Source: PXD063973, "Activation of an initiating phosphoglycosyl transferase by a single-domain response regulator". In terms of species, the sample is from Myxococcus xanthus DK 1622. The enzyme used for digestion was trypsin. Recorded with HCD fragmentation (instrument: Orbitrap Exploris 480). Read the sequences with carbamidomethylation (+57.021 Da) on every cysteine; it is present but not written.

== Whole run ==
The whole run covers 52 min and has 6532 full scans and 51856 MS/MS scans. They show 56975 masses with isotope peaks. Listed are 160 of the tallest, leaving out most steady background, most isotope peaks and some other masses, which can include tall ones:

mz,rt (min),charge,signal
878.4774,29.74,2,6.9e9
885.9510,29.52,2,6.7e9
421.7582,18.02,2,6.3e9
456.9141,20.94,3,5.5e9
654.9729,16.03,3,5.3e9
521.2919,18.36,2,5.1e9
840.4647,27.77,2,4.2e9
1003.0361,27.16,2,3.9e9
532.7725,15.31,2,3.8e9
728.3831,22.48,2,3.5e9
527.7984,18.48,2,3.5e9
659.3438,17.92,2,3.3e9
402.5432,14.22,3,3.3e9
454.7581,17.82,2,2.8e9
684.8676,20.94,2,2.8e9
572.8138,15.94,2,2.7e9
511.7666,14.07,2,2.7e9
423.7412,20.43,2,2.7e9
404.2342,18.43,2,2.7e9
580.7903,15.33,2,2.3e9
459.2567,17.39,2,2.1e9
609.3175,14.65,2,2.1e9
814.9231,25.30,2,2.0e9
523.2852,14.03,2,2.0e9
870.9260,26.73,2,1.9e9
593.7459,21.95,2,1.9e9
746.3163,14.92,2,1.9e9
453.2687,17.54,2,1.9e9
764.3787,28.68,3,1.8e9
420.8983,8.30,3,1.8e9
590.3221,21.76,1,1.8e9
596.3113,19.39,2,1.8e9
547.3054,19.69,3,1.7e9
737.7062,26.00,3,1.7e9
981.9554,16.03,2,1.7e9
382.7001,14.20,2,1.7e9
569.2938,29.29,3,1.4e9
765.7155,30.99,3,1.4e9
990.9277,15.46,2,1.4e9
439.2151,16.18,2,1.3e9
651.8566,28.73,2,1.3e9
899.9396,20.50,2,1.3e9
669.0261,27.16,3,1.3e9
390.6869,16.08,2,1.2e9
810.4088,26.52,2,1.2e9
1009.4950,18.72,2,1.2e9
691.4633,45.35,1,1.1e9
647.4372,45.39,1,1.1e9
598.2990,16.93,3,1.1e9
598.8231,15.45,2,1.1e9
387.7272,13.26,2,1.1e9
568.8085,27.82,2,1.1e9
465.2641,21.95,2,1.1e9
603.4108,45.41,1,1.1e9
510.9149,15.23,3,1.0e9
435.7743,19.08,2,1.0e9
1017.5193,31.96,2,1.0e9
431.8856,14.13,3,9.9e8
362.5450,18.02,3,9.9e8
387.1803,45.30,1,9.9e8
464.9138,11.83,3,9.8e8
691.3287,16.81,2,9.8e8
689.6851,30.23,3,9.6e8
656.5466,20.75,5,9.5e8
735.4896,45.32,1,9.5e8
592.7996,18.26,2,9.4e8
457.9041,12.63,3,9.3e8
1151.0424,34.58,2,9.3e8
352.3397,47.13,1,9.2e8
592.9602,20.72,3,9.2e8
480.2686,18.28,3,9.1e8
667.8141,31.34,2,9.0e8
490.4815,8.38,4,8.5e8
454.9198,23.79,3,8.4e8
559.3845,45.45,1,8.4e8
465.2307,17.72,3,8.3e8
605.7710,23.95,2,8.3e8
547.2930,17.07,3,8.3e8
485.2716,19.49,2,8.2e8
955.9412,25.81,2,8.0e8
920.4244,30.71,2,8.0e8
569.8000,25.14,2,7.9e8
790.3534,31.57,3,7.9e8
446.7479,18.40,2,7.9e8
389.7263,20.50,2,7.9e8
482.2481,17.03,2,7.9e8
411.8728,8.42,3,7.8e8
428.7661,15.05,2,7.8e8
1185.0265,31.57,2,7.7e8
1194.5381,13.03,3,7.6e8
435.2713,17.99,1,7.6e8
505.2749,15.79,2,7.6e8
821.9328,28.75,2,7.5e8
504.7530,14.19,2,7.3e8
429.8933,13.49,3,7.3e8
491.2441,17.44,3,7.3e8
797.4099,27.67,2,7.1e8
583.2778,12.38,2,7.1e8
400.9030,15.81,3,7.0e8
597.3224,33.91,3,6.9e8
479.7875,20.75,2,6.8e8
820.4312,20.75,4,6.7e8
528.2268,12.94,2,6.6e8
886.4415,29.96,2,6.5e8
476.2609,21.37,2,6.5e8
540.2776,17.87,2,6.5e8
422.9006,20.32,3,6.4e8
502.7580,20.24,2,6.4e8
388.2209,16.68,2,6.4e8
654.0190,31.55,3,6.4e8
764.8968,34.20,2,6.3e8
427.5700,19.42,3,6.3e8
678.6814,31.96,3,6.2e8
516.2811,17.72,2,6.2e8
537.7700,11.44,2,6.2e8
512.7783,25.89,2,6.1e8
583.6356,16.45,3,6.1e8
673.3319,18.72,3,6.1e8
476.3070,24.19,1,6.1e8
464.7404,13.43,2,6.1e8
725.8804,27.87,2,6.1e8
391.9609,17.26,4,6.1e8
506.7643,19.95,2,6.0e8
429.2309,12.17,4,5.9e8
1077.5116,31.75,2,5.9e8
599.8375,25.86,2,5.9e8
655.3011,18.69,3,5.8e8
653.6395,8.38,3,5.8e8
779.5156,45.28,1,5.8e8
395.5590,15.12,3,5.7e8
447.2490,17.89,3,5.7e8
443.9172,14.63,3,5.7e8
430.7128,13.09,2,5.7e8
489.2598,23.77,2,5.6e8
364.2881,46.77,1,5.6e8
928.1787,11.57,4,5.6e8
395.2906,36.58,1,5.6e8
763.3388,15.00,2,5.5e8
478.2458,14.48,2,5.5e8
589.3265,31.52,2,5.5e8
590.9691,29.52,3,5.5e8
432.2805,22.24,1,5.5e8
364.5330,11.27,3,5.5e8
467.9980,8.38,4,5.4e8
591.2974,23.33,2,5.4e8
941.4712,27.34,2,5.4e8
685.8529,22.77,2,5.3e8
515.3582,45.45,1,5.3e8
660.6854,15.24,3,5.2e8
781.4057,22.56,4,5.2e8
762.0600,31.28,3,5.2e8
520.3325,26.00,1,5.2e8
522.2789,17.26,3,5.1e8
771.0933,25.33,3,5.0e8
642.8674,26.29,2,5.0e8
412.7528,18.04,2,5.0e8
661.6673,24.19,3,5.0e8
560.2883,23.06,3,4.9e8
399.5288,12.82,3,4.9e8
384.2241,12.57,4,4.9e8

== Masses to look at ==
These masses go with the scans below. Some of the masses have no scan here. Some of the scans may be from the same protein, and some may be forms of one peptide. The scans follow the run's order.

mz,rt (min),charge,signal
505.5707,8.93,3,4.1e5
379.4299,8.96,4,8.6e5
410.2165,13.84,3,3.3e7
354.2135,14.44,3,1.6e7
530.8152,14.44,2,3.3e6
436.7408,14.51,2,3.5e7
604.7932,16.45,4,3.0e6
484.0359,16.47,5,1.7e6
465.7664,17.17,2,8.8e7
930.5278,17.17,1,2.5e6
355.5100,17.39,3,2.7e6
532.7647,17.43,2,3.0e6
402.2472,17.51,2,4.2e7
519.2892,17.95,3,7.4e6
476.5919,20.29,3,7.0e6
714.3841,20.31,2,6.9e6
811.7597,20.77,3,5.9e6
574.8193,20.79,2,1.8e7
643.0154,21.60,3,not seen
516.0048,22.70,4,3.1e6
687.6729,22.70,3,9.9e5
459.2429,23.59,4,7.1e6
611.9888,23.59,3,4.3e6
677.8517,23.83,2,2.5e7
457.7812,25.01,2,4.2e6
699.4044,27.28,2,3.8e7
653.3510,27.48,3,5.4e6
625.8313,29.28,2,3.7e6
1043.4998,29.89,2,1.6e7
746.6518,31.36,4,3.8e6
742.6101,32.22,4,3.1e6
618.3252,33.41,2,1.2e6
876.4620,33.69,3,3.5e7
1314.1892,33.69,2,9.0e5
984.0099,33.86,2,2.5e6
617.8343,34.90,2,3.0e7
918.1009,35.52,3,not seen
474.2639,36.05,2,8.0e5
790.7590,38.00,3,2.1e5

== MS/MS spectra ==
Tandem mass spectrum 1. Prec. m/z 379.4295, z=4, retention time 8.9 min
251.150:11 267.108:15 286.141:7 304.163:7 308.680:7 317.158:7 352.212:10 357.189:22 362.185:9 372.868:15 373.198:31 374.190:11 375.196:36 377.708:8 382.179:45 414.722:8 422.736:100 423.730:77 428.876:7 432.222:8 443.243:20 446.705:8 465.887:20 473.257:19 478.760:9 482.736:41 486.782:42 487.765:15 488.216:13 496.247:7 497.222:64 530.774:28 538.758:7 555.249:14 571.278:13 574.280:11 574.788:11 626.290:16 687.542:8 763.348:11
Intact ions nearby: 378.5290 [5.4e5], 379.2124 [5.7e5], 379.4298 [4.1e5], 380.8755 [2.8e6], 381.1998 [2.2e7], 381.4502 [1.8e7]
Peak annotations: 375.196 (y3) | 538.758 (y9²⁺) | 574.280 (y10²⁺) | 428.876 (y11³⁺) | 497.222 (b9²⁺) | 357.189 (y3-H2O) | 373.198 (b7-H2O²⁺) | 488.216 (b9-H2O²⁺)
Likeliest peptide: TEHAARPDDFEAR
Reliability: 0.90

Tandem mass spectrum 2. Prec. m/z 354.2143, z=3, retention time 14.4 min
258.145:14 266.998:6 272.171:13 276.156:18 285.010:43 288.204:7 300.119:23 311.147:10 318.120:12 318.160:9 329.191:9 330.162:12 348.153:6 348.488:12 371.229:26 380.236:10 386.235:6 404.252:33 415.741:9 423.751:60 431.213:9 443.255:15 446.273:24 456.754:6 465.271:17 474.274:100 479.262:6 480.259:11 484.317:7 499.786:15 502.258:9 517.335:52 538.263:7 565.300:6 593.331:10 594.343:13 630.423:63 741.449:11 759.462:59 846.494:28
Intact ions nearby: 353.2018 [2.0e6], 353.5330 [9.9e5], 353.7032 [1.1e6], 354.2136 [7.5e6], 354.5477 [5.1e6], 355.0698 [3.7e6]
Peak annotations: 276.156 (y2) | 404.252 (y3) | 517.335 (y4) | 630.423 (y5) | 759.462 (y6) | 380.236 (y6²⁺) | 846.494 (y7) | 423.751 (y7²⁺) | 474.274 (y8²⁺) | 431.213 (b4) | 258.145 (y2-H2O) | 741.449 (y6-H2O) | 371.229 (y6-H2O²⁺) | 465.271 (y8-H2O²⁺) | 484.317 (internal ELLK)
Likeliest peptide: ITSELLKEK
Reliability: 0.99

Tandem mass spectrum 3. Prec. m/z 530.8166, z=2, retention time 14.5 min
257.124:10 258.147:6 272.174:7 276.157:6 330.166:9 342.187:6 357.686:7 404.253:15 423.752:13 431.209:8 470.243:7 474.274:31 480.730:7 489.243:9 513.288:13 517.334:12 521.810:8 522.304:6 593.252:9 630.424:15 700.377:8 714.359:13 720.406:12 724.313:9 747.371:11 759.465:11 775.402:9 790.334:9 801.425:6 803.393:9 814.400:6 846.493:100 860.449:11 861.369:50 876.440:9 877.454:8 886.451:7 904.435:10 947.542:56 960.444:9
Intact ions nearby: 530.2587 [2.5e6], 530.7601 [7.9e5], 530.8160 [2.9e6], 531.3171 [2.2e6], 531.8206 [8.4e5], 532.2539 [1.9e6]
The same neutral mass as scan 2, in a different charge state and at about the same time. Shared peaks include that scan's y2, y3, y4, y5, y6, y7, y7²⁺ and y8²⁺.
Peak annotations: 276.157 (y2) | 404.253 (y3) | 517.334 (y4) | 630.424 (y5) | 759.465 (y6) | 846.493 (y7) | 423.752 (y7²⁺) | 947.542 (y8) | 474.274 (y8²⁺) | 431.209 (b4) | 258.147 (y2-H2O) | 521.810 (prec-H2O²⁺) | 522.304 (prec-NH3²⁺) | 330.166 (internal SEL)
Likeliest peptide: ITSELLKEK
Reliability: 0.99

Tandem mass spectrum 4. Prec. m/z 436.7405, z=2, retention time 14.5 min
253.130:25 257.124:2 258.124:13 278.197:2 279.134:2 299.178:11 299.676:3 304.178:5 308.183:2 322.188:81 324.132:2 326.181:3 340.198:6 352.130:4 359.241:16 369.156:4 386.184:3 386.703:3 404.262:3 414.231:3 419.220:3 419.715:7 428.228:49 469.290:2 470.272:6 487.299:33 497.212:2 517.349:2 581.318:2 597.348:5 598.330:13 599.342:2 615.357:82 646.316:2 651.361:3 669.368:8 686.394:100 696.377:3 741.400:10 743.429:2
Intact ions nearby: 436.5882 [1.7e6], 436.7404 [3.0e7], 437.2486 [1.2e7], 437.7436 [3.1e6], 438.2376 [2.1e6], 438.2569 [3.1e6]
Peak annotations: 359.241 (y3) | 487.299 (y4) | 615.357 (y5) | 308.183 (y5²⁺) | 686.394 (y6) | 258.124 (b2) | 386.184 (b3) | 469.290 (y4-H2O) | 470.272 (y4-NH3) | 598.330 (y5-NH3) | 669.368 (y6-NH3) | 369.156 (b3-NH3) | 497.212 (b4-NH3) | 428.228 (prec-NH3²⁺) | 257.124 (internal QQ)
Likeliest peptide: WAQQLAR
Reliability: 0.99

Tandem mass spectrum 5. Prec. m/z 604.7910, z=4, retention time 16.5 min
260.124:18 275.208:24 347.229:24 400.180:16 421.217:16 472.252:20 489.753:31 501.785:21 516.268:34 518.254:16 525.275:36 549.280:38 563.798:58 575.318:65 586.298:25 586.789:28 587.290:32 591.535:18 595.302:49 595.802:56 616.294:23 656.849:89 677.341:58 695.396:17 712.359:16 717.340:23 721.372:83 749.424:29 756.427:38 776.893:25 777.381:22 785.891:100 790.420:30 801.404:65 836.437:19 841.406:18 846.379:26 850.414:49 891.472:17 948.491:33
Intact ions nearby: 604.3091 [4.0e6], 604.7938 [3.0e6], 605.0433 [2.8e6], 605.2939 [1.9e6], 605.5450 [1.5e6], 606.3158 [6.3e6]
Peak annotations: 275.208 (y2) | 501.785 (y8²⁺) | 575.318 (y9²⁺) | 656.849 (y10²⁺) | 721.372 (y11²⁺) | 785.891 (y12²⁺) | 850.414 (y13²⁺) | 616.294 (b6) | 717.340 (b7) | 846.379 (b8) | 712.359 (y11-H2O²⁺) | 776.893 (y12-H2O²⁺) | 777.381 (y12-NH3²⁺) | 841.406 (y13-H2O²⁺)
Likeliest peptide: TDKPSSTEEEYFAREEIEKK
Reliability: 0.90
Likely interfering peptide: SATGTLQQVM[Oxidation]R/2 at m/z 604.31, with 260.124 (b3) | 549.280 (y4) | 677.341 (y5) | 790.420 (y6) | 891.472 (y7) | 948.491 (y8)

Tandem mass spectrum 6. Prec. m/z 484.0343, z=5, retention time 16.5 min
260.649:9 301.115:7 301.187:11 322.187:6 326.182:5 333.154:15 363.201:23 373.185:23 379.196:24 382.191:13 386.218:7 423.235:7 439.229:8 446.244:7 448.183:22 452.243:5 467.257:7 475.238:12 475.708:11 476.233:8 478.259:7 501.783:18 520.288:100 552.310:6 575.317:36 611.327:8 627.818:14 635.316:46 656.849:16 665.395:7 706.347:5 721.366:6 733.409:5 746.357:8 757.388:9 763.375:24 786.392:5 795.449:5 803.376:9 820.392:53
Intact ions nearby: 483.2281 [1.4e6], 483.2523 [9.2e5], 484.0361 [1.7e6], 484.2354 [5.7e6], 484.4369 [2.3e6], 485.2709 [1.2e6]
Same neutral mass as scan 5, in a different charge state and at about the same time. Recurring here: scan 5's y8²⁺, y9²⁺, y10²⁺ and y11²⁺.
Peak annotations: 501.783 (y8²⁺) | 575.317 (y9²⁺) | 656.849 (y10²⁺) | 721.366 (y11²⁺)
Likeliest peptide: TDKPSSTEEEYFAREEIEKK
Reliability: 0.60

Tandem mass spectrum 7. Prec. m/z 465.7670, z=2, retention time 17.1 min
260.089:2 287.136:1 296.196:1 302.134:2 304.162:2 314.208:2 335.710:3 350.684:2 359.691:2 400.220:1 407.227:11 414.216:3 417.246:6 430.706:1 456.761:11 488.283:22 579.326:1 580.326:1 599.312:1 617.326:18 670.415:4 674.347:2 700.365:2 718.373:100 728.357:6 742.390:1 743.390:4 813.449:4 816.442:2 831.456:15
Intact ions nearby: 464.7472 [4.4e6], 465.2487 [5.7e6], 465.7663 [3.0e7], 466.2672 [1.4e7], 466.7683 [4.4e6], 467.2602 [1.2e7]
Peak annotations: 304.162 (y2) | 417.246 (y3) | 488.283 (y4) | 617.326 (y5) | 718.373 (y6) | 359.691 (y6²⁺) | 831.456 (y7) | 314.208 (b3) | 287.136 (y2-NH3) | 400.220 (y3-NH3) | 599.312 (y5-H2O) | 700.365 (y6-H2O) | 350.684 (y6-H2O²⁺) | 813.449 (y7-H2O) | 407.227 (y7-H2O²⁺) | 296.196 (b3-H2O) | 456.761 (prec-H2O²⁺) | 302.134 (internal TEA)
Likeliest peptide: VLTEALER
Reliability: 0.99

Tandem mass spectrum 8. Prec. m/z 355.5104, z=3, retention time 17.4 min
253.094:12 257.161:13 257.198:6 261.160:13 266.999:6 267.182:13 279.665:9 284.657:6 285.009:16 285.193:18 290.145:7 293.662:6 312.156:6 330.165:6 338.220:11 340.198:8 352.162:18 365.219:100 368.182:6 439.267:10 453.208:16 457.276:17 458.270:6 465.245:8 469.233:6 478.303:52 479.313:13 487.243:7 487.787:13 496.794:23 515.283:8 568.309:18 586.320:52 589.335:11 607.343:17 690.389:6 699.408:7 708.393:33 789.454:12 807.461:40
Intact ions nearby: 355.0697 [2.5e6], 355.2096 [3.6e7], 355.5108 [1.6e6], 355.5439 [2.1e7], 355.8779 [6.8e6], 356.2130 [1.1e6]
Peak annotations: 290.145 (y2) | 453.208 (y3) | 253.094 (b2) | 352.162 (b3) | 465.245 (b4)
Likeliest peptide: DHVIFYDR
Reliability: 0.90
Likely interfering peptide: AGKVTELFAK/3 at m/z 355.21, with 257.161 (b3) | 365.219 (y3) | 457.276 (b5) | 478.303 (y4) | 586.320 (b6) | 607.343 (y5) | 699.408 (b7) | 708.393 (y6) | 807.461 (y7)

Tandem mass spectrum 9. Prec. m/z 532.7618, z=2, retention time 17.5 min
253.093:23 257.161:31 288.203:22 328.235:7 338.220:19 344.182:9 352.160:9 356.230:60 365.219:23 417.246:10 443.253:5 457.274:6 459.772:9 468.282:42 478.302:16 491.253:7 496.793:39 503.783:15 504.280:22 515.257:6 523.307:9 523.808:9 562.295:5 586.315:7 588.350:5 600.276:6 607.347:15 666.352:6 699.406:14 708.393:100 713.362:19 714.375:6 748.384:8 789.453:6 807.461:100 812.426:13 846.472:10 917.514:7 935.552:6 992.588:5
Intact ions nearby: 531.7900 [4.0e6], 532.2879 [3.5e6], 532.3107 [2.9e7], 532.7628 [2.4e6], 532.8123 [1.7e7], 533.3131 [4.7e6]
Peak annotations: 600.276 (y4) | 713.362 (y5) | 812.426 (y6) | 253.093 (b2) | 352.160 (b3)
Likeliest peptide: DHVIFYDR
Reliability: 0.90
Likely interfering peptide: AGKVTELFAK/2 at m/z 532.31, with 257.161 (b3) | 356.230 (b4) | 365.219 (y3) | 457.274 (b5) | 478.302 (y4) | 586.315 (b6) | 607.347 (y5) | 699.406 (b7) | 708.393 (y6) | 807.461 (y7) | 846.472 (b8) | 935.552 (y8)

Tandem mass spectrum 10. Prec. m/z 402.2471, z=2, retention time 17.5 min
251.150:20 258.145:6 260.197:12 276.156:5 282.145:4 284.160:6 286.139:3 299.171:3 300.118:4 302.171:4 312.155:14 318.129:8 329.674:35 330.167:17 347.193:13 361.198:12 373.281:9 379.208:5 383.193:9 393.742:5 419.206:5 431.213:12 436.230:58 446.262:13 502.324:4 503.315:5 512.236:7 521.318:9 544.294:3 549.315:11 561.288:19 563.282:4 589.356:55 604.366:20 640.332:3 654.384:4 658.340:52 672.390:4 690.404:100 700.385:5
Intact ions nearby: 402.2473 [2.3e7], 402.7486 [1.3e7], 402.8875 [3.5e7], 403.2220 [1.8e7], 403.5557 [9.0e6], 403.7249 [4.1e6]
Relative to scan 3, the neutral mass is about 257.14 Da lighter. Recurring here: that scan's b4. Shifted by that mass: that scan's y4 to 260.197 (y2 here), y5 to 373.281 (y3 here), y6 to 502.324 (y4 here), y7 to 589.356 (y5 here), y8 to 690.404 (y6 here).
Peak annotations: 260.197 (y2) | 373.281 (y3) | 502.324 (y4) | 589.356 (y5) | 690.404 (y6) | 302.171 (b3) | 431.213 (b4) | 544.294 (b5) | 672.390 (y6-H2O) | 284.160 (b3-H2O) | 300.118 (internal TSE-H2O) | 312.155 (internal SEL-H2O) | 318.129 (internal TSE) | 330.167 (internal SEL)
Likeliest peptide: ITSELLK
Reliability: 0.98

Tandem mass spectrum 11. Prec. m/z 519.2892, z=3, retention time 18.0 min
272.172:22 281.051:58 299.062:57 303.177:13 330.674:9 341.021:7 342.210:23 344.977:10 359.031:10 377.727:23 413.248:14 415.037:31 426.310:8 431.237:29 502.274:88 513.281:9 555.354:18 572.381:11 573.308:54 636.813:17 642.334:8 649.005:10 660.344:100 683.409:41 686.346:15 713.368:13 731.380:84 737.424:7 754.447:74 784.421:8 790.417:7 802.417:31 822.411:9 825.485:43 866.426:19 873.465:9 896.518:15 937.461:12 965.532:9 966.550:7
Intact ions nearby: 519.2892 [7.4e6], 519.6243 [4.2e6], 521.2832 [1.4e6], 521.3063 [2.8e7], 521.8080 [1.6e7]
Peak annotations: 303.177 (y2) | 431.237 (y3) | 502.274 (y4) | 573.308 (y5) | 660.344 (y6) | 330.674 (y6²⁺) | 731.380 (y7) | 802.417 (y8) | 873.465 (y9) | 426.310 (b4) | 555.354 (b5) | 683.409 (b6) | 342.210 (b6²⁺) | 754.447 (b7) | 377.727 (b7²⁺) | 825.485 (b8) | 413.248 (b8²⁺) | 896.518 (b9) | 642.334 (y6-H2O) | 713.368 (y7-H2O) | 737.424 (b7-NH3) | 965.532 (b10-H2O) | 513.281 (prec-H2O³⁺)
Likeliest peptide: KLALEQAAASAAQQR
Reliability: 0.99

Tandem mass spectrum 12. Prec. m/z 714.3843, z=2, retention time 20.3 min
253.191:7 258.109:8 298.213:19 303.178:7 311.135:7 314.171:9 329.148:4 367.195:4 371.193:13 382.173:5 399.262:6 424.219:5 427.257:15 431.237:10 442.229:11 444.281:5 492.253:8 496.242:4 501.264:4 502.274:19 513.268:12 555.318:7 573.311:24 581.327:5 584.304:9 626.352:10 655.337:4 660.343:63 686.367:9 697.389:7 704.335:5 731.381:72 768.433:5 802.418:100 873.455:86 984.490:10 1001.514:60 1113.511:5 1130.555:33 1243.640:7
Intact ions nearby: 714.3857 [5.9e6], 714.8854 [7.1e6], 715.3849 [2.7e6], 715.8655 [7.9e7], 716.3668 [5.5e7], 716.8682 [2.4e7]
Compared with scan 11, the neutral mass is about 128.09 Da lighter. The peaks in common include scan 11's y2, y3, y4, y5, y6, y7, y8 and y9. Shifted by that mass: that scan's b4 to 298.213 (b3 here), b5 to 427.257 (b4 here), b6 to 555.318 (b5 here), b7 to 626.352 (b6 here), b8 to 697.389 (b7 here).
Peak annotations: 303.178 (y2) | 431.237 (y3) | 502.274 (y4) | 573.311 (y5) | 660.343 (y6) | 731.381 (y7) | 802.418 (y8) | 873.455 (y9) | 1001.514 (y10) | 501.264 (y10²⁺) | 1130.555 (y11) | 1243.640 (y12) | 298.213 (b3) | 427.257 (b4) | 555.318 (b5) | 626.352 (b6) | 697.389 (b7) | 768.433 (b8) | 984.490 (y10-NH3) | 492.253 (y10-H2O²⁺) | 399.262 (a4) | 258.109 (internal EQ) | 311.135 (internal EQA-H2O) | 314.171 (internal ALE) | 329.148 (internal EQA) | 371.193 (internal LEQ) | 442.229 (internal ALEQ)
Likeliest peptide: LALEQAAASAAQQR
Reliability: 0.99

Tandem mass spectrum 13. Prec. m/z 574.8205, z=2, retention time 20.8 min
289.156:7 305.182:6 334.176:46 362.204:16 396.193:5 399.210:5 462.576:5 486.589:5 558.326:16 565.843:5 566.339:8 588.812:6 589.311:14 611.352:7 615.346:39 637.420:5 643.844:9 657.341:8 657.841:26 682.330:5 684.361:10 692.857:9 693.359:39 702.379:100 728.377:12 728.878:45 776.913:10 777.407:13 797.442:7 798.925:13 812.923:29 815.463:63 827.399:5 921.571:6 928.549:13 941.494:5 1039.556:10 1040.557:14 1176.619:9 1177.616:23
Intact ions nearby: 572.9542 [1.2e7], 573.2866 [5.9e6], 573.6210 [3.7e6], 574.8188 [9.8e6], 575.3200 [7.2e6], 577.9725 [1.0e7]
Peak annotations: 305.182 (y3) | 362.204 (y4) | 558.326 (y6) | 615.346 (y7) | 702.379 (y8) | 815.463 (y9) | 928.549 (y10) | 334.176 (b3)
Likeliest peptide: GYIISGPVGTGK
Reliability: 0.50
Alternative assignments: GYLLSGPVGTGK (0.50)

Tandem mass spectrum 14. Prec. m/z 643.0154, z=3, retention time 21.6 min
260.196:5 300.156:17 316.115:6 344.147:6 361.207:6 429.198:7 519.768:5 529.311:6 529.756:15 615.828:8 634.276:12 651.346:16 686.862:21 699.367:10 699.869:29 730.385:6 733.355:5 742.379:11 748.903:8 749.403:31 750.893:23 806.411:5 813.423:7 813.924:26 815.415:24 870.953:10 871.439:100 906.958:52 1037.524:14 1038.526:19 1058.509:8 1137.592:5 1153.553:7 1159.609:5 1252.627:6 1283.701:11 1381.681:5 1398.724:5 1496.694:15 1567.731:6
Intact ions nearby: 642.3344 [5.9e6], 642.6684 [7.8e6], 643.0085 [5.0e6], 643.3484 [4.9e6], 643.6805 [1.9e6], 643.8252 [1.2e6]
Peak annotations: 260.196 (y2) | 1159.609 (y10) | 615.828 (y11²⁺) | 651.346 (y12²⁺) | 686.862 (y13²⁺) | 750.893 (y14²⁺) | 815.415 (y15²⁺) | 742.379 (y14-NH3²⁺) | 806.411 (y15-H2O²⁺)
Likeliest peptide: LALEQAAASAAQQREELK
Reliability: 0.90

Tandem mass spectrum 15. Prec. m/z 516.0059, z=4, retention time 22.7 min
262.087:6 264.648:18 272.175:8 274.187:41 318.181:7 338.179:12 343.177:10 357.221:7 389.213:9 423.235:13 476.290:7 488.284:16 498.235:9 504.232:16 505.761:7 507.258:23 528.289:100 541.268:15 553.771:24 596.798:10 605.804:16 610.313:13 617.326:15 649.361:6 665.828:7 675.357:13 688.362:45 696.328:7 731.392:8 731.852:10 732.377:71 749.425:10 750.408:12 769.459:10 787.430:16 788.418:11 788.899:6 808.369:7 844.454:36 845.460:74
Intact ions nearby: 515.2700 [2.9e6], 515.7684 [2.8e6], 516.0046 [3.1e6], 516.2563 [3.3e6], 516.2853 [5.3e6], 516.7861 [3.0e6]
Peak annotations: 808.369 (y8) | 504.232 (y10²⁺) | 553.771 (y11²⁺) | 610.313 (y12²⁺) | 731.852 (y14²⁺) | 665.828 (y13-NH3²⁺)
Likeliest peptide: LDAGELDQLVAQHGHEGSGK
Reliability: 0.90

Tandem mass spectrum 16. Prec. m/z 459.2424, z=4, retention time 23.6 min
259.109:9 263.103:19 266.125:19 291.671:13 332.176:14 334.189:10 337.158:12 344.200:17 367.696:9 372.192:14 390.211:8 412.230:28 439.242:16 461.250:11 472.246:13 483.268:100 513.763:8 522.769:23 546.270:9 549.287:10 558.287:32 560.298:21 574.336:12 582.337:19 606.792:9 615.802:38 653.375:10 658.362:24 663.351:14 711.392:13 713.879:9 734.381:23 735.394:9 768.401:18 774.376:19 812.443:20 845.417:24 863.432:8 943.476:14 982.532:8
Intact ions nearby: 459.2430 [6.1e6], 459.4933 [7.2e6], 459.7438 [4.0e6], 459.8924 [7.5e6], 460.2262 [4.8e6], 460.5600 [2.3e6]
Peak annotations: 412.230 (y4) | 483.268 (y5) | 582.337 (y6) | 291.671 (y6²⁺) | 653.375 (y7) | 768.401 (y8) | 982.532 (y10) | 560.298 (y11²⁺) | 658.362 (y13²⁺) | 439.242 (y13³⁺) | 713.879 (y14-H2O²⁺) | 259.109 (b2-H2O) | 372.192 (b3-H2O) | 266.125 (internal AGH) | 334.189 (internal PVH) | 663.351 (internal PVHTLD)
Likeliest peptide: EFIEPVHTLDAVAGHAK
Reliability: 0.99

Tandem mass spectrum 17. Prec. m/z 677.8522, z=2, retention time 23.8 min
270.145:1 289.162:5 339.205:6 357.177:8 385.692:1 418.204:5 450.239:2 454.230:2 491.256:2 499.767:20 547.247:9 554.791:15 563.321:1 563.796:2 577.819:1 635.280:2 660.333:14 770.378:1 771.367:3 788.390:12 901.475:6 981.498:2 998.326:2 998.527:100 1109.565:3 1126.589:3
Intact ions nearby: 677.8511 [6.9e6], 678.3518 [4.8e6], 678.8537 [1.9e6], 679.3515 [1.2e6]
Peak annotations: 289.162 (y3) | 418.204 (y4) | 547.247 (y5) | 660.333 (y6) | 788.390 (y7) | 901.475 (y8) | 998.527 (y9) | 499.767 (y9²⁺) | 1126.589 (y10) | 563.796 (y10²⁺) | 357.177 (b3) | 454.230 (b4) | 770.378 (y7-H2O) | 771.367 (y7-NH3) | 385.692 (y7-H2O²⁺) | 981.498 (y9-NH3) | 491.256 (y9-NH3²⁺) | 1109.565 (y10-NH3) | 554.791 (y10-H2O²⁺) | 339.205 (internal LQP)
Likeliest peptide: DLQPLQLEEGGR
Reliability: 0.99

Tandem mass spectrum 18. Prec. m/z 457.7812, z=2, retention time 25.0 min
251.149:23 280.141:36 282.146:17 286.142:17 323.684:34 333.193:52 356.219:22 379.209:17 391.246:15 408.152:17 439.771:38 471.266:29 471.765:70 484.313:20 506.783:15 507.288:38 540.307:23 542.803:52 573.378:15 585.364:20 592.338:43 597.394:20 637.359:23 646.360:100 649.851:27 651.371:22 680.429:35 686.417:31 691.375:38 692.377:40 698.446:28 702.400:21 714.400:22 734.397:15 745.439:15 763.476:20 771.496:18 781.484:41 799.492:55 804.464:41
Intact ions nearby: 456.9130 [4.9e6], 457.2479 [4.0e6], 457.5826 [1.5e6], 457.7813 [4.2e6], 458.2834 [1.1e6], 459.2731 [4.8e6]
Peak annotations: no assignments
Likeliest peptide: no peptide assigned

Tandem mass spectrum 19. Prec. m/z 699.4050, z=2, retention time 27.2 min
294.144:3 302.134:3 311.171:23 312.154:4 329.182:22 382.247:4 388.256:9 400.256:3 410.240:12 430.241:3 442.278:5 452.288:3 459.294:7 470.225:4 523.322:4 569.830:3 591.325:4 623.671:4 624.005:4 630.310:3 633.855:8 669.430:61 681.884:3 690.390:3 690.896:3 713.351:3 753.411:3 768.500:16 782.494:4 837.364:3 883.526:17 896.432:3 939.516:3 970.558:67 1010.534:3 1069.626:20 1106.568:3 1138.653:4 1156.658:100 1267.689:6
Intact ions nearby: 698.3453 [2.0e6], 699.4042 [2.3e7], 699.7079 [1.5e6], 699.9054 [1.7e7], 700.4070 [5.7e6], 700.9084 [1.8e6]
Peak annotations: 388.256 (y4) | 459.294 (y5) | 669.430 (y7) | 768.500 (y8) | 883.526 (y9) | 970.558 (y10) | 1069.626 (y11) | 1156.658 (y12) | 329.182 (b3) | 630.310 (b6) | 939.516 (b9) | 1138.653 (y12-H2O) | 569.830 (y12-H2O²⁺) | 1267.689 (y13-NH3) | 633.855 (y13-H2O²⁺) | 311.171 (b3-H2O) | 312.154 (b3-NH3) | 410.240 (b4-H2O) | 690.896 (prec-NH3²⁺) | 302.134 (internal VSD) | 452.288 (internal PLAGL) | 523.322 (internal PLAGLA)
Likeliest peptide: LQSVSDVPLAGLAK
Reliability: 0.99

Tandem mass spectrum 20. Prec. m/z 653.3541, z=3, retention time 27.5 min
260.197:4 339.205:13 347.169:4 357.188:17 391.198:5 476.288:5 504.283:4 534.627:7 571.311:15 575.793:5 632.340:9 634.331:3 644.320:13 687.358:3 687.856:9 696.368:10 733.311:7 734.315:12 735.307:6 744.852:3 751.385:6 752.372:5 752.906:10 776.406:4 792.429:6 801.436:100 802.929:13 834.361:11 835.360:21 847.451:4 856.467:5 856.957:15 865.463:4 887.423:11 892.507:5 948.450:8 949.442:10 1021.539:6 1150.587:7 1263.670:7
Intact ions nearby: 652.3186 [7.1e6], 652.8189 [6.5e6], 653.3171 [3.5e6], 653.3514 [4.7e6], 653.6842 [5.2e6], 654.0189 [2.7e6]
Relative to scan 17, this peptide measures about 603.35 Da heavier. Shifted by that mass, divided by the ion's charge: that scan's y3 to 892.507 (y9 here), y4 to 1021.539 (y10 here), y5 to 1150.587 (y11 here), y6 to 1263.670 (y12 here), y9²⁺ to 801.436 (y15²⁺ here).
Peak annotations: 260.197 (y2) | 892.507 (y9) | 1021.539 (y10) | 1150.587 (y11) | 575.793 (y11²⁺) | 1263.670 (y12) | 632.340 (y12²⁺) | 696.368 (y13²⁺) | 752.906 (y14²⁺) | 801.436 (y15²⁺) | 534.627 (y15³⁺) | 865.463 (y16²⁺) | 687.358 (y13-H2O²⁺) | 687.856 (y13-NH3²⁺) | 792.429 (y15-H2O²⁺) | 856.467 (y16-H2O²⁺) | 856.957 (y16-NH3²⁺) | 339.205 (internal LQP)
Likeliest peptide: DLQPLQLEEGGRGFGTLK
Reliability: 0.90

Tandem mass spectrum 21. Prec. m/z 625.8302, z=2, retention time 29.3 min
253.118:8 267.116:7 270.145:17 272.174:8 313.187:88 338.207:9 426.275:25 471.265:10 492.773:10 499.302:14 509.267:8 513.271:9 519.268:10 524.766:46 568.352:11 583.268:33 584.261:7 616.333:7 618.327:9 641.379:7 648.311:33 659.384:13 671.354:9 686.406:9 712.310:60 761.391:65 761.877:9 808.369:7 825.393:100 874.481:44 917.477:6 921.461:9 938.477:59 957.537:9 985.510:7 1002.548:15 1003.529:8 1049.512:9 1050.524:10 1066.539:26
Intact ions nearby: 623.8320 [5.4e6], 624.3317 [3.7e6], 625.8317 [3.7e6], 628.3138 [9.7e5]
Peak annotations: 583.268 (y4) | 712.310 (y5) | 825.393 (y6) | 938.477 (y7) | 1066.539 (y8) | 313.187 (b3) | 426.275 (b4) | 519.268 (y4-CH4SO) | 648.311 (y5-CH4SO) | 761.391 (y6-CH4SO) | 808.369 (y6-NH3) | 874.481 (y7-CH4SO) | 921.461 (y7-NH3) | 1049.512 (y8-NH3) | 524.766 (y8-H2O²⁺) | 1050.524 (y8-NH3 M+1)
Likeliest peptide: ALQILENFM[Oxidation]R
Reliability: 0.99

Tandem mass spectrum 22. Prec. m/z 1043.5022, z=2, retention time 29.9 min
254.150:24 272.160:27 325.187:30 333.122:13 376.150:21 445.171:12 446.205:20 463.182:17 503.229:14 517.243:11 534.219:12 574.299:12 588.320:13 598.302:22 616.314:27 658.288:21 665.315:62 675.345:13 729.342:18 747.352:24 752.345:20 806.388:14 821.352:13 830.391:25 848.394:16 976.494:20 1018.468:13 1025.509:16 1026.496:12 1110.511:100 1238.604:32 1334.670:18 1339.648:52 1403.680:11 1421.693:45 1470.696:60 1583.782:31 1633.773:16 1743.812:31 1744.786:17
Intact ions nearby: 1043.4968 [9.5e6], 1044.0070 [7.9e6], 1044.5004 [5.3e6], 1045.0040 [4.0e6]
Peak annotations: no assignments
Likeliest peptide: unknown

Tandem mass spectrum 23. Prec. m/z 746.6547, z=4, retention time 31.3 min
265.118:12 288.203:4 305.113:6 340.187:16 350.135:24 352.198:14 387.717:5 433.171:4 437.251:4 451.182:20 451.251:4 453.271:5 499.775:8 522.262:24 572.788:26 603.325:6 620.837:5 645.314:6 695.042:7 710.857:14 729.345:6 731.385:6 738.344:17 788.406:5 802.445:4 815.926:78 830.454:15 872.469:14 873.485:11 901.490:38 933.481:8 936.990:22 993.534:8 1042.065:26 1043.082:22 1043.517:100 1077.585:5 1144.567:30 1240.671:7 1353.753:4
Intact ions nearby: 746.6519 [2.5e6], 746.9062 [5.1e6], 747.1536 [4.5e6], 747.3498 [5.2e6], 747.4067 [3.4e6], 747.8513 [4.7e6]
Peak annotations: 437.251 (y3) | 710.857 (y11²⁺) | 815.926 (y13²⁺) | 872.469 (y14²⁺) | 936.990 (y15²⁺) | 993.534 (y16²⁺) | 1042.065 (y17²⁺) | 695.042 (y17³⁺) | 1077.585 (y18²⁺) | 731.385 (b6) | 830.454 (b7) | 901.490 (b8) | 451.251 (b8²⁺) | 499.775 (b9²⁺) | 1240.671 (b11) | 620.837 (b11²⁺) | 1353.753 (b12) | 340.187 (internal PIE) | 453.271 (internal PIEL)
Likeliest peptide: ISRNPYVAPIELPLPTEEERLEYVR
Reliability: 0.90
Likely interfering peptide: DAYTPDDIWELR/2 at m/z 747.35, with 288.203 (y2) | 350.135 (b3) | 451.182 (b4) | 603.325 (y4) | 1043.517 (y8) | 1144.567 (y9)

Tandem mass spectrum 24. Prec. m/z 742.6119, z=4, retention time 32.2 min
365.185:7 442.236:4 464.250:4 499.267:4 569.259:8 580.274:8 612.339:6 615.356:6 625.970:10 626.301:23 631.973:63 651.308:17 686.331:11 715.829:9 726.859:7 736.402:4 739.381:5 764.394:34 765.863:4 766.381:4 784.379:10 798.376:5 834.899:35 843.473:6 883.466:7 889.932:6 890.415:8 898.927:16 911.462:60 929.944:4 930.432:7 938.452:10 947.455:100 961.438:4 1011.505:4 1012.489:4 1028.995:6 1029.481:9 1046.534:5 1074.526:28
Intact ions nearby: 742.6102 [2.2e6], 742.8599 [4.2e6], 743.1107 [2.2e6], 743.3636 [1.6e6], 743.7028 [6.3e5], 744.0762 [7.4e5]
Peak annotations: 365.185 (y3) | 464.250 (y4) | 739.381 (y6) | 726.859 (y12²⁺) | 784.379 (y13²⁺) | 834.899 (y14²⁺) | 898.927 (y15²⁺) | 947.455 (y16²⁺) | 631.973 (y16³⁺) | 1028.995 (y17²⁺) | 686.331 (y17³⁺) | 580.274 (b5) | 651.308 (b6) | 764.394 (b7) | 911.462 (b8) | 1074.526 (b9) | 890.415 (y15-NH3²⁺) | 938.452 (y16-H2O²⁺) | 736.402 (a7) | 883.466 (a8) | 1046.534 (a9)
Likeliest peptide: AEEHLALFYPQTDAERDELFQVMSK
Reliability: 0.99

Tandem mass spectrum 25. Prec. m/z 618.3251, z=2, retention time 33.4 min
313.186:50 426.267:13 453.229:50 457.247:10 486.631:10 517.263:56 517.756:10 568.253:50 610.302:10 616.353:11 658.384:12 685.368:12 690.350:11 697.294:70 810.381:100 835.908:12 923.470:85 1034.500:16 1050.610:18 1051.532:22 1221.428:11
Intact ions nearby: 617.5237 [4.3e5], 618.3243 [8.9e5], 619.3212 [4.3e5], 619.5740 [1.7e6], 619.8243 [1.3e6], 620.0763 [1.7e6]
Against scan 21, this peptide measures about 15.01 Da lighter. Recurring here: that scan's b3 and b4. Moved by the same mass: scan 21's y4 to 568.253, y5 to 697.294, y6 to 810.381, y7 to 923.470, y8 to 1051.532.
Peak annotations: 453.229 (y3) | 568.253 (y4) | 697.294 (y5) | 810.381 (y6) | 923.470 (y7) | 1051.532 (y8) | 313.186 (b3) | 426.267 (b4) | 1034.500 (y8-NH3) | 517.263 (y8-H2O²⁺) | 517.756 (y8-NH3²⁺)
Likeliest peptide: ALQILEN[Deamidated]FMR
Reliability: 0.99

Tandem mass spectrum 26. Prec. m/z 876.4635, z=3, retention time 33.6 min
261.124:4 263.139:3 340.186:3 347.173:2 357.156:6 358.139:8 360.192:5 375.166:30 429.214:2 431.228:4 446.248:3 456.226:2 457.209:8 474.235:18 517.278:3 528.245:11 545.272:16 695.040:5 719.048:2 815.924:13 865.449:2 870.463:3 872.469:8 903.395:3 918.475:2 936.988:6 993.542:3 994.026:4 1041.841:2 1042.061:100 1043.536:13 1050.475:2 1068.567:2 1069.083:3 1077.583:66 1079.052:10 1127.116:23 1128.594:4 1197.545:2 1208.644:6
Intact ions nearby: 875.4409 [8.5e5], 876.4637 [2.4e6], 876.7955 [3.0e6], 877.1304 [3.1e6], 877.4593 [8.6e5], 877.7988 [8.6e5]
Compared with scan 23, this peptide measures about 356.22 Da lighter. Shared peaks include that scan's y13²⁺, y14²⁺, y15²⁺, y16²⁺, y17²⁺ and y18²⁺. Moved by the same mass: that scan's b6 to 375.166 (b3 here), b7 to 474.235 (b4 here), b8 to 545.272 (b5 here).
Peak annotations: 815.924 (y13²⁺) | 872.469 (y14²⁺) | 936.988 (y15²⁺) | 993.542 (y16²⁺) | 1042.061 (y17²⁺) | 1077.583 (y18²⁺) | 1127.116 (y19²⁺) | 1208.644 (y20²⁺) | 375.166 (b3) | 474.235 (b4) | 545.272 (b5) | 1068.567 (y18-H2O²⁺) | 357.156 (b3-H2O) | 358.139 (b3-NH3) | 456.226 (b4-H2O) | 457.209 (b4-NH3) | 528.245 (b5-NH3) | 347.173 (a3) | 517.278 (a5) | 870.463 (prec-H2O³⁺) | 261.124 (internal PY) | 263.139 (internal YV) | 340.186 (internal PIE) | 360.192 (internal PYV) | 431.228 (internal PYVA)
Likeliest peptide: NPYVAPIELPLPTEEERLEYVR
Reliability: 0.90

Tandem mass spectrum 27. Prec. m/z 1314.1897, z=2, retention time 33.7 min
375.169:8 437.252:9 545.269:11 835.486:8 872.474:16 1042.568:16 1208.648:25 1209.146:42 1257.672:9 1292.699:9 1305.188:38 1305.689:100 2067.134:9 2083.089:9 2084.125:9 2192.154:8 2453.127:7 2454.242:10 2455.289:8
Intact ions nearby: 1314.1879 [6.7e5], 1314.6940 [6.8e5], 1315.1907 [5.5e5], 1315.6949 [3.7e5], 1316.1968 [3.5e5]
Same neutral mass as scan 26, in a different charge state and at about the same time. The peaks in common include that scan's b3, b5, y14²⁺ and y20²⁺.
Peak annotations: 437.252 (y3) | 835.486 (y6) | 872.474 (y14²⁺) | 2083.089 (y17) | 1208.648 (y20²⁺) | 375.169 (b3) | 545.269 (b5) | 1305.188 (prec-H2O²⁺) | 1305.689 (prec-NH3²⁺) | 1209.146 (y20²⁺ M+1)
Likeliest peptide: NPYVAPIELPLPTEEERLEYVR
Reliability: 0.90

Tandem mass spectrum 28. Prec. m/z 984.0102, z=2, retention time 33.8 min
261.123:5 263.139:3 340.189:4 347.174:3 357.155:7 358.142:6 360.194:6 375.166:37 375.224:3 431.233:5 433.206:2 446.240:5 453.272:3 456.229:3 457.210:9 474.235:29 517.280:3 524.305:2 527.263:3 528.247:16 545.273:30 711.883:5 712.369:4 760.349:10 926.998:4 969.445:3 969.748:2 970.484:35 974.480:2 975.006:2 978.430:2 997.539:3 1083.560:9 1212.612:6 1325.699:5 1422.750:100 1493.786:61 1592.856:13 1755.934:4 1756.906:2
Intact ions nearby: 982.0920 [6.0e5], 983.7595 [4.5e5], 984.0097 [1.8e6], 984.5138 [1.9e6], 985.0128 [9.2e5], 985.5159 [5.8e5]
Compared with scan 27, the neutral mass is about 660.36 Da lighter. Shared peaks include scan 27's b3 and b5. Shifted by that mass: scan 27's y17 to 1422.750 (y12 here).
Peak annotations: 433.206 (y3) | 760.349 (y6) | 970.484 (y8) | 1083.560 (y9) | 1212.612 (y10) | 1325.699 (y11) | 1422.750 (y12) | 711.883 (y12²⁺) | 1493.786 (y13) | 1592.856 (y14) | 1755.934 (y15) | 926.998 (y16²⁺) | 375.166 (b3) | 474.235 (b4) | 545.273 (b5) | 997.539 (b9) | 357.155 (b3-H2O) | 358.142 (b3-NH3) | 456.229 (b4-H2O) | 457.210 (b4-NH3) | 527.263 (b5-H2O) | 528.247 (b5-NH3) | 347.174 (a3) | 446.240 (a4) | 517.280 (a5) | 975.006 (prec-H2O²⁺) | 261.123 (internal PY) | 263.139 (internal YV) | 340.189 (internal PIE) | 360.194 (internal PYV) | 431.233 (internal PYVA) | 453.272 (internal PIEL)
Likeliest peptide: NPYVAPIELPLPTEEER
Reliability: 0.99

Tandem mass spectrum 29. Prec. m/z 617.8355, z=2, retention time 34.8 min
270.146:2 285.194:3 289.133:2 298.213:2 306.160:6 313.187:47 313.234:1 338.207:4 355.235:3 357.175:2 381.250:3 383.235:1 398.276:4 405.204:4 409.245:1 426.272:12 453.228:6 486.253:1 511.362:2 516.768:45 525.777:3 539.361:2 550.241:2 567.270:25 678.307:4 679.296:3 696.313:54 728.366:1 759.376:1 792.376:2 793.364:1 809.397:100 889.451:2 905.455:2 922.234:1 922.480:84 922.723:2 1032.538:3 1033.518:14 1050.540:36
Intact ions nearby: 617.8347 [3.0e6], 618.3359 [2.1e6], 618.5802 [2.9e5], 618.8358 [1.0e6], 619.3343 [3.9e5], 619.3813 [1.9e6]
Against scan 25, this peptide measures about 0.98 Da lighter. The peaks in common include that scan's b3, b4 and y3. Shifted by that mass: that scan's y4 to 567.270, y5 to 696.313, y6 to 809.397, y7 to 922.480, y8 to 1050.540.
Peak annotations: 306.160 (y2) | 453.228 (y3) | 567.270 (y4) | 696.313 (y5) | 809.397 (y6) | 405.204 (y6²⁺) | 922.480 (y7) | 1050.540 (y8) | 525.777 (y8²⁺) | 313.187 (b3) | 426.272 (b4) | 539.361 (b5) | 289.133 (y2-NH3) | 550.241 (y4-NH3) | 678.307 (y5-H2O) | 792.376 (y6-NH3) | 905.455 (y7-NH3) | 1032.538 (y8-H2O) | 1033.518 (y8-NH3) | 516.768 (y8-H2O²⁺) | 409.245 (b4-NH3) | 285.194 (a3) | 398.276 (a4) | 511.362 (a5) | 355.235 (internal LQI) | 357.175 (internal LEN)
Likeliest peptide: ALQILENFMR
Reliability: 0.99

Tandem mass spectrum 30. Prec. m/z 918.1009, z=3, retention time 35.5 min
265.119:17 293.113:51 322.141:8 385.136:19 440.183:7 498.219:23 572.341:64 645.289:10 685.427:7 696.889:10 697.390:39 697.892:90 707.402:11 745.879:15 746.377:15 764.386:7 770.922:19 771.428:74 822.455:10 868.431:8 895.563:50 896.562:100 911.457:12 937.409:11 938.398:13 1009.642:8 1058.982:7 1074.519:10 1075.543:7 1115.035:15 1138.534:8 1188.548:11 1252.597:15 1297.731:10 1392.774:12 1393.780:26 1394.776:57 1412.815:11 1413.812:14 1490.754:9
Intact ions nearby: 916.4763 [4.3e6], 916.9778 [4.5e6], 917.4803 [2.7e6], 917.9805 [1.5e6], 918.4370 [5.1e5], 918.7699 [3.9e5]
Against scan 24, this peptide measures about 215.14 Da lighter. The peaks in common include scan 24's b7, b8 and b9.
Peak annotations: 764.386 (b7) | 911.457 (b8) | 1074.519 (b9) | 1115.035 (b19²⁺) | 1188.548 (b20²⁺) | 1252.597 (b21²⁺) | 746.377 (b7-H2O)
Likeliest peptide: AEEHLALFYPQTDAERDELFQVM
Reliability: 0.85

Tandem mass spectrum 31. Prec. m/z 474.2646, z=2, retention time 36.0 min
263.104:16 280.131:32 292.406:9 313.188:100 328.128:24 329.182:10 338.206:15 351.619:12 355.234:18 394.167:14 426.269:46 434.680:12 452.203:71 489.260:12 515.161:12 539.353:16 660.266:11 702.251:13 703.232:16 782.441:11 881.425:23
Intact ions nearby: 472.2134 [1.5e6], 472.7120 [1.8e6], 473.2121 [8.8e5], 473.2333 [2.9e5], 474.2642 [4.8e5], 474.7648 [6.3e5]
Against scan 29, the neutral mass is about 287.14 Da lighter. The peaks in common include that scan's b3, b4 and b5. Moved by the same mass: that scan's y4 to 280.131 (y2 here).
Peak annotations: 280.131 (y2) | 313.188 (b3) | 426.269 (b4) | 539.353 (b5) | 782.441 (b7) | 263.104 (y2-NH3) | 355.234 (internal LQI)
Likeliest peptide: ALQILENF
Reliability: 0.99

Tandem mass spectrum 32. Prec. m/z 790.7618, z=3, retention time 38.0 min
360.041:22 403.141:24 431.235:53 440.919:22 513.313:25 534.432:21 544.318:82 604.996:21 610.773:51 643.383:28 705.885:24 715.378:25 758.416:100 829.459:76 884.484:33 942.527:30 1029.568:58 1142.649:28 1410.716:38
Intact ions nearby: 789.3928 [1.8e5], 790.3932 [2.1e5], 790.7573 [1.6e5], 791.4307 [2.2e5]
Peak annotations: 431.235 (y4) | 544.318 (y5) | 643.383 (y6) | 758.416 (y7) | 829.459 (y8) | 942.527 (y9) | 1029.568 (y10) | 1142.649 (y11) | 715.378 (y14²⁺) | 884.484 (b9) | 1410.716 (b15-H2O)
Likeliest peptide: IVAFEGPVAGGTELSLADVIAQGR
Reliability: 0.90

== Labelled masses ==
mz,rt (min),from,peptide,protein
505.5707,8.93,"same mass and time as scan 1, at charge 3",TEHAARPDDFEAR,Long-chain-fatty-acid--CoA ligase (Q1D855)
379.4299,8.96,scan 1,TEHAARPDDFEAR,Long-chain-fatty-acid--CoA ligase (Q1D855)
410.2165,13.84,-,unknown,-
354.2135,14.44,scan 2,ITSELLKEK,Uncharacterized AAA domain-containing protein ycf46 (Q1D0J0)
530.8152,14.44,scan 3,ITSELLKEK,Uncharacterized AAA domain-containing protein ycf46 (Q1D0J0)
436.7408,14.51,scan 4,WAQQLAR,Uncharacterized AAA domain-containing protein ycf46 (Q1D0J0)
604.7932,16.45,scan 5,TDKPSSTEEEYFAREEIEKK,Transcription factor zinc-finger domain-containing protein (Q1DCA5)
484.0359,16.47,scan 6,TDKPSSTEEEYFAREEIEKK (uncertain),"Transcription factor zinc-finger domain-containing protein (Q1DCA5), if the peptide is right"
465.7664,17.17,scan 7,VLTEALER,Uncharacterized AAA domain-containing protein ycf46 (Q1D0J0)
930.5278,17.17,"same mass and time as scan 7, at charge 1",VLTEALER,Uncharacterized AAA domain-containing protein ycf46 (Q1D0J0)
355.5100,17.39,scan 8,DHVIFYDR,Uncharacterized AAA domain-containing protein ycf46 (Q1D0J0)
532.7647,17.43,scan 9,DHVIFYDR,Uncharacterized AAA domain-containing protein ycf46 (Q1D0J0)
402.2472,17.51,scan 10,ITSELLK,Uncharacterized AAA domain-containing protein ycf46 (Q1D0J0)
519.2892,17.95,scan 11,KLALEQAAASAAQQR,Transcription factor zinc-finger domain-containing protein (Q1DCA5)
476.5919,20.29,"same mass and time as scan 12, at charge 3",LALEQAAASAAQQR,Transcription factor zinc-finger domain-containing protein (Q1DCA5)
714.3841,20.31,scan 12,LALEQAAASAAQQR,Transcription factor zinc-finger domain-containing protein (Q1DCA5)
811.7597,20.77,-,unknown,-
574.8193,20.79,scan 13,GYIISGPVGTGK (I or L uncertain),Uncharacterized AAA domain-containing protein ycf46 (Q1D0J0)
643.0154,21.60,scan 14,LALEQAAASAAQQREELK,Transcription factor zinc-finger domain-containing protein (Q1DCA5)
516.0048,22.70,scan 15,LDAGELDQLVAQHGHEGSGK,Transcription factor zinc-finger domain-containing protein (Q1DCA5)
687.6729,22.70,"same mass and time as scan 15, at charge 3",LDAGELDQLVAQHGHEGSGK,Transcription factor zinc-finger domain-containing protein (Q1DCA5)
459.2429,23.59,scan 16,EFIEPVHTLDAVAGHAK,Uncharacterized AAA domain-containing protein ycf46 (Q1D0J0)
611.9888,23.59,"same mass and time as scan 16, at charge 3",EFIEPVHTLDAVAGHAK,Uncharacterized AAA domain-containing protein ycf46 (Q1D0J0)
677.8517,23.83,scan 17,DLQPLQLEEGGR,Uncharacterized AAA domain-containing protein ycf46 (Q1D0J0)
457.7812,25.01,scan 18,unknown,-
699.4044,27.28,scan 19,LQSVSDVPLAGLAK,Uncharacterized AAA domain-containing protein ycf46 (Q1D0J0)
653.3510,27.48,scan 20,DLQPLQLEEGGRGFGTLK,Uncharacterized AAA domain-containing protein ycf46 (Q1D0J0)
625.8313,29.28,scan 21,ALQILENFM[Oxidation]R,Uncharacterized AAA domain-containing protein ycf46 (Q1D0J0)
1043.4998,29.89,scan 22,unknown,-
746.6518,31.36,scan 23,ISRNPYVAPIELPLPTEEERLEYVR,Uncharacterized AAA domain-containing protein ycf46 (Q1D0J0)
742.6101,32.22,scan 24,AEEHLALFYPQTDAERDELFQVMSK,Uncharacterized AAA domain-containing protein ycf46 (Q1D0J0)
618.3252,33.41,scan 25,ALQILEN[Deamidated]FMR,Uncharacterized AAA domain-containing protein ycf46 (Q1D0J0)
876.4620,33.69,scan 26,NPYVAPIELPLPTEEERLEYVR,Uncharacterized AAA domain-containing protein ycf46 (Q1D0J0)
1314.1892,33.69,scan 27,NPYVAPIELPLPTEEERLEYVR,Uncharacterized AAA domain-containing protein ycf46 (Q1D0J0)
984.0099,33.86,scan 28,NPYVAPIELPLPTEEER,Uncharacterized AAA domain-containing protein ycf46 (Q1D0J0)
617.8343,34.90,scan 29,ALQILENFMR,Uncharacterized AAA domain-containing protein ycf46 (Q1D0J0)
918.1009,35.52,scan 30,AEEHLALFYPQTDAERDELFQVM,Uncharacterized AAA domain-containing protein ycf46 (Q1D0J0)
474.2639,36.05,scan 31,ALQILENF,Uncharacterized AAA domain-containing protein ycf46 (Q1D0J0)
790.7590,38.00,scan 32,IVAFEGPVAGGTELSLADVIAQGR,Long-chain-fatty-acid--CoA ligase (Q1D855)

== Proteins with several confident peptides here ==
- Scans 1 and 32: 2 peptides of Long-chain-fatty-acid--CoA ligase (MXAN_2959, Q1D855). These scans cover residues 152-188 of its 620 residues.
- Scans 2, 3, 4, 7, 8, 9, 10, 13, 16, 17, 19, 20, 21, 23, 24, 25, 26, 27, 28, 29, 30 and 31: 17 peptides of Uncharacterized AAA domain-containing protein ycf46 (MXAN_5695, Q1D0J0). These scans cover residues 19-25, 43-60, 72-79, 120-129, 198-222, 230-243, 256-263, 267-275, 289-305, 328-339 and 450-474 of its 585 residues.
- Scans 5, 11, 12, 14 and 15: 5 peptides of Transcription factor zinc-finger domain-containing protein (MXAN_1461, Q1DCA5). These scans cover residues 11-30, 32-50 and 85-104 of its 116 residues. Scan 6 may belong here too.